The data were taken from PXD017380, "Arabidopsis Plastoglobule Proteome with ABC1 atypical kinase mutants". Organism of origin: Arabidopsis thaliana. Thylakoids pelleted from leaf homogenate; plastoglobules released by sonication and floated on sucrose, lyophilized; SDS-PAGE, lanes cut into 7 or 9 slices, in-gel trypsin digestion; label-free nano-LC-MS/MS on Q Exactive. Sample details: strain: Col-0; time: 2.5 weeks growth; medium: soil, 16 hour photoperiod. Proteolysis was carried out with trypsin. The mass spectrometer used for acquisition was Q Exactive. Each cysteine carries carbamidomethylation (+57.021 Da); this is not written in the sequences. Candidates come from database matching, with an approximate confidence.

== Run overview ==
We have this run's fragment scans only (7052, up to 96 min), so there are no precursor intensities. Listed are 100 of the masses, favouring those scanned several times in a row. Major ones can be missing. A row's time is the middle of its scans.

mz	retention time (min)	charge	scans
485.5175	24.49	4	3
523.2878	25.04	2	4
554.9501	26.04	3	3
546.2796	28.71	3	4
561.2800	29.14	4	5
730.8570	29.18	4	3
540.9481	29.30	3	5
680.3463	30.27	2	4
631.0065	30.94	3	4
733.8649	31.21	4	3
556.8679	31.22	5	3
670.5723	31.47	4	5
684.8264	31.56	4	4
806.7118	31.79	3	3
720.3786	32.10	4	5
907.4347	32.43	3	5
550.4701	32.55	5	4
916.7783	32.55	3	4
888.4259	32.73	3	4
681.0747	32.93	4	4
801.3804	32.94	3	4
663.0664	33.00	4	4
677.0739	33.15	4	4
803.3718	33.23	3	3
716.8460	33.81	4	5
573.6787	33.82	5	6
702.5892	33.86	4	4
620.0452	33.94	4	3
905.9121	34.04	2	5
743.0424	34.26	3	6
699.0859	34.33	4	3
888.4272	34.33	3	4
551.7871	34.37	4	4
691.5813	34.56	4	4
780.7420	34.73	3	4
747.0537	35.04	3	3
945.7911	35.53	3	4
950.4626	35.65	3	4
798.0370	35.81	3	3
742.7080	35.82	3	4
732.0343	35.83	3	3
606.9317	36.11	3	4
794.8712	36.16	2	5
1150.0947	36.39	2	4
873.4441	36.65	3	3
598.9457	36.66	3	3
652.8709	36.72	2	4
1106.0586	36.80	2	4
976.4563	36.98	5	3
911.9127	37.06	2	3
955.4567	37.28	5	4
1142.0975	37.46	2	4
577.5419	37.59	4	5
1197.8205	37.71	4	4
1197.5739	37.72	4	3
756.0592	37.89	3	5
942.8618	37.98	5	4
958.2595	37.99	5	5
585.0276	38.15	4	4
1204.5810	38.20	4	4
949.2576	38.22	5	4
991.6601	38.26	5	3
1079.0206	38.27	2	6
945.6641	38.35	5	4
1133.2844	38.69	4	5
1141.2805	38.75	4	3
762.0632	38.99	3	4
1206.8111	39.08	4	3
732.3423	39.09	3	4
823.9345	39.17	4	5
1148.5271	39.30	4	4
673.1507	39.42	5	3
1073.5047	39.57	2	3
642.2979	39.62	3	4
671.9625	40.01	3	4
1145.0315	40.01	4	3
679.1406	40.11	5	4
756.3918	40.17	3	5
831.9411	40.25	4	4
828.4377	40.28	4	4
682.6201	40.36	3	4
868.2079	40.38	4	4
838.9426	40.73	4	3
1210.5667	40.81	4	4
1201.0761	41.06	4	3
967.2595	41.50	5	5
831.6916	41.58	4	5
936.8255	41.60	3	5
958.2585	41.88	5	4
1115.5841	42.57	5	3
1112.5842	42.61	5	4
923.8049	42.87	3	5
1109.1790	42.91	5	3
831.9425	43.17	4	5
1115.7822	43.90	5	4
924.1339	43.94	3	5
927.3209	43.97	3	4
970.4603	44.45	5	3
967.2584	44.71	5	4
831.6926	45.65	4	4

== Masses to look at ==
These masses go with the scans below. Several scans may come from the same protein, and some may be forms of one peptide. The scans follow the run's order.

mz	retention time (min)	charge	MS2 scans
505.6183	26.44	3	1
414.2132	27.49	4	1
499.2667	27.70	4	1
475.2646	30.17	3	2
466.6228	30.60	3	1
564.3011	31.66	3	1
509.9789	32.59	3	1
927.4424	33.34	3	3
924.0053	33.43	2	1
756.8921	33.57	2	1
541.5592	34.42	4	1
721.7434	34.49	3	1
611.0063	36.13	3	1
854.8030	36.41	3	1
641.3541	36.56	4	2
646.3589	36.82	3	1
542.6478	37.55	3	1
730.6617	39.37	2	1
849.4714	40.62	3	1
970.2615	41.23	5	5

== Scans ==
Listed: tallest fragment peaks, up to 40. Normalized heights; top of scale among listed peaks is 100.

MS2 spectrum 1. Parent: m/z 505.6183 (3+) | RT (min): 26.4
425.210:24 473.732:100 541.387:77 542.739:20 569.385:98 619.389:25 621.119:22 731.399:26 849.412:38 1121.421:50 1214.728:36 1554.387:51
Peak annotations: y8 at 849.412 | y8^2 at 425.210 | y9^2 at 473.732 | b5 at 569.385
Top candidate: RTVIVPPEAGYGQK 0.60
From: Peptidyl-prolyl cis-trans isomerase FKBP18, chloroplastic (FKBP18, Q9LM71), if the peptide is right

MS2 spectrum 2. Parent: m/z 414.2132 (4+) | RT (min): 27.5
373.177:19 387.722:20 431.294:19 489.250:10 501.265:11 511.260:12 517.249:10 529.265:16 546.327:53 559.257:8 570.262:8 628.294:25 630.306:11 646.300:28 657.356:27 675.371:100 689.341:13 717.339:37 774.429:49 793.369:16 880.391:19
Peak annotations: y4 at 431.294 | y5 at 546.327 | y6 at 675.371 | y7 at 774.429 | y7^2 at 387.722 | b3 at 373.177 | b4 at 559.257 | b5 at 646.300 | b6 at 717.339 | b7 at 880.391 | y6-H2O at 657.356 | b5-H2O at 628.294 | a6 at 689.341
Top candidate: SERWSAYVEDGKVK 0.99
From: Peroxiredoxin-2F, mitochondrial (PRXIIF, Q9M7T0)

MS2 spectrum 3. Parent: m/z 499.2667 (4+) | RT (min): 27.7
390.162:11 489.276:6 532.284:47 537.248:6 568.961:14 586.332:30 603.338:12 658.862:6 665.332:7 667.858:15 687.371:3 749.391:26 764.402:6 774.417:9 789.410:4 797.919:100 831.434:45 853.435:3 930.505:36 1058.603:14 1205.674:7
Peak annotations: y4 at 489.276 | y5 at 586.332 | y6 at 687.371 | y7 at 774.417 | y8 at 831.434 | y9 at 930.505 | y10 at 1058.603 | y11 at 1205.674 | y11^2 at 603.338 | y12^2 at 667.858 | y13^2 at 749.391 | y14^2 at 797.919 | y14^3 at 532.284 | y12-H2O^2 at 658.862 | y14-NH3^2 at 789.410 | y15-NH3^2 at 853.435 | int. PYEFK at 665.332 | int. PYEFKV at 764.402
Top candidate: SIAQPYEFKVGSTPGKER 0.99
From: Peptidyl-prolyl cis-trans isomerase FKBP18, chloroplastic (FKBP18, Q9LM71)

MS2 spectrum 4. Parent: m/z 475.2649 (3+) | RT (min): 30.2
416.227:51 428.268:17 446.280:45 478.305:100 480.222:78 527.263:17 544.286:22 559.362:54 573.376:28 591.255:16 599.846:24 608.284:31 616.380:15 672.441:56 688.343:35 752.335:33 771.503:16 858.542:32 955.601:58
Peak annotations: y4 at 480.222 | y5 at 608.284 | y7 at 752.335 | b4 at 446.280 | b5 at 559.362 | b6 at 672.441 | y4-CH4SO at 416.227 | y5-CH4SO at 544.286 | y5-NH3 at 591.255 | y7-CH4SO at 688.343 | b4-H2O at 428.268
Top candidate: GFKLILGSQSM(+15.99)AR 0.90
From: Maf-like protein (At5g66550, A0A1P8BDL4)

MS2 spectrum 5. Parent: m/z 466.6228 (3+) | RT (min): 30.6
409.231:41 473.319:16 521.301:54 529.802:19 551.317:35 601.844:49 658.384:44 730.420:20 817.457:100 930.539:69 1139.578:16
Peak annotations: y4 at 473.319 | y7 at 730.420 | y8 at 817.457 | y8^2 at 409.231 | y9 at 930.539 | y10^2 at 529.802
Top candidate: LLIQISGEAAVKR 0.90
From: Tetrapyrrole-binding protein, chloroplastic (GUN4, Q9LX31)

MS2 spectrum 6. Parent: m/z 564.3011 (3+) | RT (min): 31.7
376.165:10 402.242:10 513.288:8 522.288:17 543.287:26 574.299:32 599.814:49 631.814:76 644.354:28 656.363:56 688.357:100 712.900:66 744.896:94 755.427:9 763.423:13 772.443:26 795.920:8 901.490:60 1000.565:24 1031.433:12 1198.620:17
Peak annotations: y3 at 402.242 | y5 at 644.354 | y6 at 772.443 | y7 at 901.490 | y8 at 1000.565 | y9^2 at 574.299 | y10^2 at 631.814 | y11^2 at 688.357 | y12^2 at 744.896 | y4-NH3 at 513.288 | y6-NH3 at 755.427 | y10-CH4SO at 1198.620 | y10-CH4SO^2 at 599.814 | y12-CH4SO^2 at 712.900
Top candidate: TTLLDM(+15.99)VEKNQINR 0.99
From: Dimethylallyl, adenosine tRNA methylthiotransferase (At1g62780, Q8VY70)

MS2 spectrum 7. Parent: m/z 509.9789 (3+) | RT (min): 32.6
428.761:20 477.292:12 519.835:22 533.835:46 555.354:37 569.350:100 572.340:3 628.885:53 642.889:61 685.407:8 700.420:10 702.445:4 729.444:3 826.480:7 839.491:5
Peak annotations: y7 at 729.444 | y8 at 826.480 | b5 at 702.445 | b7^2 at 428.761 | b8^2 at 477.292 | b9^2 at 533.835 | b10^2 at 569.350 | b11^2 at 642.889 | b4-NH3 at 572.340 | b5-NH3 at 685.407 | b7-NH3 at 839.491
Top candidate: RRLYIPGPLAFPK 0.99
From: Peptidyl-prolyl cis-trans isomerase FKBP16-3, chloroplastic (FKBP16-3, O22870)

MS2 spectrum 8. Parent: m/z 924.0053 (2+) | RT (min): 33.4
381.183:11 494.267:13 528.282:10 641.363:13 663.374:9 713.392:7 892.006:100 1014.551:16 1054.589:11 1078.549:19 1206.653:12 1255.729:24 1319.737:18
Peak annotations: y3 at 381.183 | y4 at 494.267 | y10 at 1078.549 | y11 at 1206.653 | y12 at 1319.737 | b6 at 528.282 | b7 at 641.363 | b11 at 1054.589 | y10-CH4SO at 1014.551 | y12-CH4SO at 1255.729 | precursor-CH4SO^2 at 892.006
Top candidate: VGSGQVIKGLDEGILSM(+15.99)K 0.90
From: Peptidyl-prolyl cis-trans isomerase FKBP16-3, chloroplastic (FKBP16-3, O22870)

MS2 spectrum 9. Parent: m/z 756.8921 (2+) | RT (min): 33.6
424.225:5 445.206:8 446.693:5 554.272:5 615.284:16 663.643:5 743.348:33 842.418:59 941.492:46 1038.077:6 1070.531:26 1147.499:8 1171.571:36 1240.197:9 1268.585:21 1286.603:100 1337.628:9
Peak annotations: y4 at 615.284 | y5 at 743.348 | y6 at 842.418 | y7 at 941.492 | y8 at 1070.531 | y9 at 1171.571 | y10 at 1286.603 | y10-H2O at 1268.585
Top candidate: LLDTEVVQYNYR 0.99
From: Tetrapyrrole-binding protein, chloroplastic (GUN4, Q9LX31)

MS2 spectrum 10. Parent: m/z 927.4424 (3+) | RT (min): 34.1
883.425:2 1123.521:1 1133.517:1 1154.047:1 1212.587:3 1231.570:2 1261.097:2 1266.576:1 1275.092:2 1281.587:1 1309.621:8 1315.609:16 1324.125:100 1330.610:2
Peak annotations: nothing assigned
Top candidate: no confident match

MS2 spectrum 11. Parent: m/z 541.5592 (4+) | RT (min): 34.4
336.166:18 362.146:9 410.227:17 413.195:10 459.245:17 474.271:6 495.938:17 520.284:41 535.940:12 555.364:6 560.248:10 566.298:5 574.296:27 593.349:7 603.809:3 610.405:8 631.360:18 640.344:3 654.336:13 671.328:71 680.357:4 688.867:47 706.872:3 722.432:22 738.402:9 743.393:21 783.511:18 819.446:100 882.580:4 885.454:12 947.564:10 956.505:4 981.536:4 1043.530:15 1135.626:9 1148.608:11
Peak annotations: y3 at 459.245 | y5 at 671.328 | y5^2 at 336.166 | y7 at 885.454 | y8 at 956.505 | y9 at 1043.530 | b5 at 610.405 | b12-NH3^2 at 631.360
Top candidate: LLLNRIPQTASATLPDFHR 0.90
From: AIG2-like protein D (AIG2LD, A8MRP2)

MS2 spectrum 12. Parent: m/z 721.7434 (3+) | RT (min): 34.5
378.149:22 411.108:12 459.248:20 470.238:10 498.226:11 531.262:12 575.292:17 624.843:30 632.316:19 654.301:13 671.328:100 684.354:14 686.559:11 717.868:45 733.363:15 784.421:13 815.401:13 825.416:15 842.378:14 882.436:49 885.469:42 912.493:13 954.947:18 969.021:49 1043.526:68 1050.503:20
Same neutral mass as scan 11, in a different charge state and at about the same time. Shared peaks include that scan's y3, y5, y7 and y9.
Peak annotations: y3 at 459.248 | y5 at 671.328 | y6 at 784.421 | y7 at 885.469 | y9 at 1043.526 | y16^2 at 912.493 | y17^2 at 969.021 | y5-NH3 at 654.301 | y8-NH3^2 at 470.238
Top candidate: LLLNRIPQTASATLPDFHR 0.90
From: AIG2-like protein D (AIG2LD, A8MRP2)

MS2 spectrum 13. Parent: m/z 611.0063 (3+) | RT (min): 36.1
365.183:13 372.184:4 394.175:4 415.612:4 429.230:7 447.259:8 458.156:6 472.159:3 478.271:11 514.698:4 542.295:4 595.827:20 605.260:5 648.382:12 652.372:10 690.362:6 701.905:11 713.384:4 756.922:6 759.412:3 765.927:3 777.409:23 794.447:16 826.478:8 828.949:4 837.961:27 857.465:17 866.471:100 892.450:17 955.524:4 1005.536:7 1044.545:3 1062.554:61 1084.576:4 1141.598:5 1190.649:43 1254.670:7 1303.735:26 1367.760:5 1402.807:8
Against scan 8, this peptide measures about 16.00 Da lighter. Shifted by that mass: that scan's y3 to 365.183, y4 to 478.271, y10 to 1062.554, y11 to 1190.649, y12 to 1303.735.
Peak annotations: y3 at 365.183 | y4 at 478.271 | y6 at 648.382 | y8 at 892.450 | y9 at 1005.536 | y10 at 1062.554 | y11 at 1190.649 | y11^2 at 595.827 | y12 at 1303.735 | y12^2 at 652.372 | y13 at 1402.807 | y13^2 at 701.905 | y14^2 at 765.927 | y15^2 at 794.447 | y16^2 at 837.961 | y17^2 at 866.471 | b9 at 826.478 | y7-H2O at 759.412 | y10-H2O at 1044.545 | y14-H2O^2 at 756.922 | y16-H2O^2 at 828.949 | y17-H2O^2 at 857.465
Top candidate: VGSGQVIKGLDEGILSMK 0.99
From: Peptidyl-prolyl cis-trans isomerase FKBP16-3, chloroplastic (FKBP16-3, O22870)

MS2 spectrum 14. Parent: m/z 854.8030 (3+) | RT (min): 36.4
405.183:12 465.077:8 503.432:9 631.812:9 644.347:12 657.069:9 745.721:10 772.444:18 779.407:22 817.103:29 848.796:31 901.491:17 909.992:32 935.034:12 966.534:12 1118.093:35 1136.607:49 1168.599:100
Relative to scan 6, this peptide measures about 871.51 Da heavier. Shared peaks include scan 6's y5, y6, y7 and y10^2.
Peak annotations: y5 at 644.347 | y6 at 772.444 | y7 at 901.491 | y10^2 at 631.812 | y15^2 at 909.992 | y16^2 at 966.534 | y19^2 at 1118.093 | y20^3 at 779.407 | y21^3 at 817.103 | precursor-H2O^3 at 848.796
Top candidate: LLTSTDIKTTLLDM(+15.99)VEKNQINR 0.90
From: Dimethylallyl, adenosine tRNA methylthiotransferase (At1g62780, Q8VY70)

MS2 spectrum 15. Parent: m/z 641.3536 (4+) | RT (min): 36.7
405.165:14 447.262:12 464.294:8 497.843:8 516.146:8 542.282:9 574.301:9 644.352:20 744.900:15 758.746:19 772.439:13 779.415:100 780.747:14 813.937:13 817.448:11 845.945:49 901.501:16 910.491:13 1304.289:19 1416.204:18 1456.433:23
Same neutral mass as scan 14, at another charge and at about the same time. The peaks in common include that scan's y5, y6, y7 and y20^3.
Peak annotations: y5 at 644.352 | y6 at 772.439 | y7 at 901.501 | y9^2 at 574.301 | y12^2 at 744.900 | y14^2 at 845.945 | y20^3 at 779.415 | b20^3 at 758.746 | int. TSTD at 405.165
Top candidate: LLTSTDIKTTLLDM(+15.99)VEKNQINR 0.90
From: Dimethylallyl, adenosine tRNA methylthiotransferase (At1g62780, Q8VY70)

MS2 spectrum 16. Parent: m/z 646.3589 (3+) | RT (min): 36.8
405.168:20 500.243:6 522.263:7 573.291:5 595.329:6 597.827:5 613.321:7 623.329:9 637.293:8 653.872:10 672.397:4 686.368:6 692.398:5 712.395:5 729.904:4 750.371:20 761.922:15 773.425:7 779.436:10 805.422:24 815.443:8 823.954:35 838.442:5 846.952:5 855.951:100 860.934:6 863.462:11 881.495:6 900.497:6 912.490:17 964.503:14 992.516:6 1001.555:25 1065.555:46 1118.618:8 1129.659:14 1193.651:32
Peak annotations: y4 at 522.263 | y5 at 637.293 | y6 at 750.371 | y7 at 863.462 | y8 at 964.503 | y9 at 1065.555 | y10 at 1193.651 | y11^2 at 653.872 | y13^2 at 761.922 | y14^2 at 805.422 | y15^2 at 855.951 | y16^2 at 912.490 | y5-CH4SO at 573.291 | y9-CH4SO at 1001.555 | y10-CH4SO at 1129.659 | y15-CH4SO^2 at 823.954 | y15-H2O^2 at 846.952 | b6-H2O at 613.321 | b14-NH3^2 at 773.425
Top candidate: LLTSTDIKTTLLDM(+15.99)VEK 0.99
From: Dimethylallyl, adenosine tRNA methylthiotransferase (At1g62780, Q8VY70)

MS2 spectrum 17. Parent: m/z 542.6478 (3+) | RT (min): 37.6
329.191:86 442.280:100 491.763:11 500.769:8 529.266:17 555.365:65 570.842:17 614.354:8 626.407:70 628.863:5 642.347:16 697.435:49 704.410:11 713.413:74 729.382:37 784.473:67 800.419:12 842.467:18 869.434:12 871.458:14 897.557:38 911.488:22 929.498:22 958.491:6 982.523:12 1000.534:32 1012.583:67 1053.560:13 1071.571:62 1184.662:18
Peak annotations: y3 at 329.191 | y4 at 442.280 | y5 at 555.365 | y6 at 626.407 | y7 at 697.435 | y8 at 784.473 | y9 at 897.557 | y10 at 1012.583 | y11^2 at 570.842 | y14^2 at 713.413 | b6 at 614.354 | b7 at 729.382 | b8 at 842.467 | b9 at 929.498 | b10 at 1000.534 | b10^2 at 500.769 | b11 at 1071.571 | b12 at 1184.662 | y14-H2O^2 at 704.410 | b9-H2O at 911.488 | b10-H2O at 982.523 | b10-H2O^2 at 491.763 | b11-H2O at 1053.560
Top candidate: SLGLDKDLSAALLGPR 0.99
From: Peroxiredoxin-2F, mitochondrial (PRXIIF, Q9M7T0)

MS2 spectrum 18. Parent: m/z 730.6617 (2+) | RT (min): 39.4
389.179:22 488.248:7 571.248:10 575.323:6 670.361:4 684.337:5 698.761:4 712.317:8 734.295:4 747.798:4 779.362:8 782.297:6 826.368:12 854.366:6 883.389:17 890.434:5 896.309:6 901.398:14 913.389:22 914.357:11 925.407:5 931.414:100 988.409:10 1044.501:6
Peak annotations: nothing assigned
Top candidate: no confident match

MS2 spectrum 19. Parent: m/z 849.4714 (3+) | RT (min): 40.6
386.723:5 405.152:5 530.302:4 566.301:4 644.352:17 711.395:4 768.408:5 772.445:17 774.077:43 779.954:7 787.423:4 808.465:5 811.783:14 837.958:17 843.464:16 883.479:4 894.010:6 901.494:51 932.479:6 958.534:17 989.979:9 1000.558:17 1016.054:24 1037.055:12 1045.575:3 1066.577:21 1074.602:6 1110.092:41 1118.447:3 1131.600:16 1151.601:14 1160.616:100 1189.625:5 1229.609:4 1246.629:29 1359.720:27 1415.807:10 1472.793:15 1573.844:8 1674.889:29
Relative to scan 15, this peptide measures about 15.99 Da lighter. Recurring here: scan 15's y5, y6 and y7. Shifted by that mass, divided by the ion's charge: that scan's y9^2 to 566.301, y14^2 to 837.958, y20^3 to 774.077.
Peak annotations: y4 at 530.302 | y5 at 644.352 | y6 at 772.445 | y6^2 at 386.723 | y7 at 901.494 | y8 at 1000.558 | y9 at 1131.600 | y9^2 at 566.301 | y10 at 1246.629 | y11 at 1359.720 | y12 at 1472.793 | y13 at 1573.844 | y13^2 at 787.423 | y14 at 1674.889 | y14^2 at 837.958 | y16^2 at 958.534 | y17^2 at 1016.054 | y18^2 at 1066.577 | y19^2 at 1110.092 | y20^2 at 1160.616 | y20^3 at 774.077 | b10 at 1074.602 | b13 at 1415.807 | y7-H2O at 883.479 | y10-NH3 at 1229.609 | y20-H2O^2 at 1151.601 | precursor-H2O^3 at 843.464
Top candidate: LLTSTDIKTTLLDMVEKNQINR 0.99
From: Dimethylallyl, adenosine tRNA methylthiotransferase (At1g62780, Q8VY70)

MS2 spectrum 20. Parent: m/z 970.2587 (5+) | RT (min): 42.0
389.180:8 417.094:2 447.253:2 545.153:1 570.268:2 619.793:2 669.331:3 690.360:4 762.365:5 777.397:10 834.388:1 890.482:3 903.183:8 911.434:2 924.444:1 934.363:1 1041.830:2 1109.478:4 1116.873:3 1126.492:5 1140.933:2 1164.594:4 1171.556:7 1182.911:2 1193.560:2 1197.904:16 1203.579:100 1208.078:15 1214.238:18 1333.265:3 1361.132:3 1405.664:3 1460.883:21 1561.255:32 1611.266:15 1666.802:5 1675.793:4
Peak annotations: nothing assigned
Top candidate: unknown

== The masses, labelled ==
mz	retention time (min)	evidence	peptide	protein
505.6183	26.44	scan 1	RTVIVPPEAGYGQK (uncertain)	FKBP18, if the peptide is right
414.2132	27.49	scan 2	SERWSAYVEDGKVK	PRXIIF
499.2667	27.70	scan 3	SIAQPYEFKVGSTPGKER	FKBP18
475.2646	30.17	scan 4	GFKLILGSQSM(+15.99)AR	Maf-like protein (A0A1P8BDL4)
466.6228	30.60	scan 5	LLIQISGEAAVKR	GUN4
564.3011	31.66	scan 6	TTLLDM(+15.99)VEKNQINR	Dimethylallyl, adenosine tRNA methylthiotransferase (Q8VY70)
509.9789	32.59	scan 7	RRLYIPGPLAFPK	FKBP16-3
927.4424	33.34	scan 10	not assigned	-
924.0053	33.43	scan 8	VGSGQVIKGLDEGILSM(+15.99)K	FKBP16-3
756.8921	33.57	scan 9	LLDTEVVQYNYR	GUN4
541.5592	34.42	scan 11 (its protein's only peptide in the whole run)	LLLNRIPQTASATLPDFHR	AIG2LD (rests on one peptide)
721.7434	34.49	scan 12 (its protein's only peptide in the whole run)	LLLNRIPQTASATLPDFHR	AIG2LD (rests on one peptide)
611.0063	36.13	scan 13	VGSGQVIKGLDEGILSMK	FKBP16-3
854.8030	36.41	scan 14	LLTSTDIKTTLLDM(+15.99)VEKNQINR	Dimethylallyl, adenosine tRNA methylthiotransferase (Q8VY70)
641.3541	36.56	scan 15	LLTSTDIKTTLLDM(+15.99)VEKNQINR	Dimethylallyl, adenosine tRNA methylthiotransferase (Q8VY70)
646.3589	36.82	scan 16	LLTSTDIKTTLLDM(+15.99)VEK	Dimethylallyl, adenosine tRNA methylthiotransferase (Q8VY70)
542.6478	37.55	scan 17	SLGLDKDLSAALLGPR	PRXIIF
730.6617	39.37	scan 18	not assigned	-
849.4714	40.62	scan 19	LLTSTDIKTTLLDMVEKNQINR	Dimethylallyl, adenosine tRNA methylthiotransferase (Q8VY70)
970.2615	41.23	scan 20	not assigned	-

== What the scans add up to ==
- Scans 2 and 17: 2 peptides of Peroxiredoxin-2F, mitochondrial (PRXIIF, Q9M7T0). These scans cover residues 149-178 of its 201 residues.
- Scans 5 and 9: 2 peptides of Tetrapyrrole-binding protein, chloroplastic (GUN4, Q9LX31). These scans cover residues 103-115 and 174-185 of its 265 residues.
- Scans 6, 14, 15, 16 and 19: 3 peptides of Dimethylallyl, adenosine tRNA methylthiotransferase (At1g62780, Q8VY70). These scans cover residues 178-199 of its 237 residues.
- Scans 7, 8 and 13: 2 peptides of Peptidyl-prolyl cis-trans isomerase FKBP16-3, chloroplastic (FKBP16-3, O22870). These scans cover residues 155-172 and 177-189 of its 223 residues.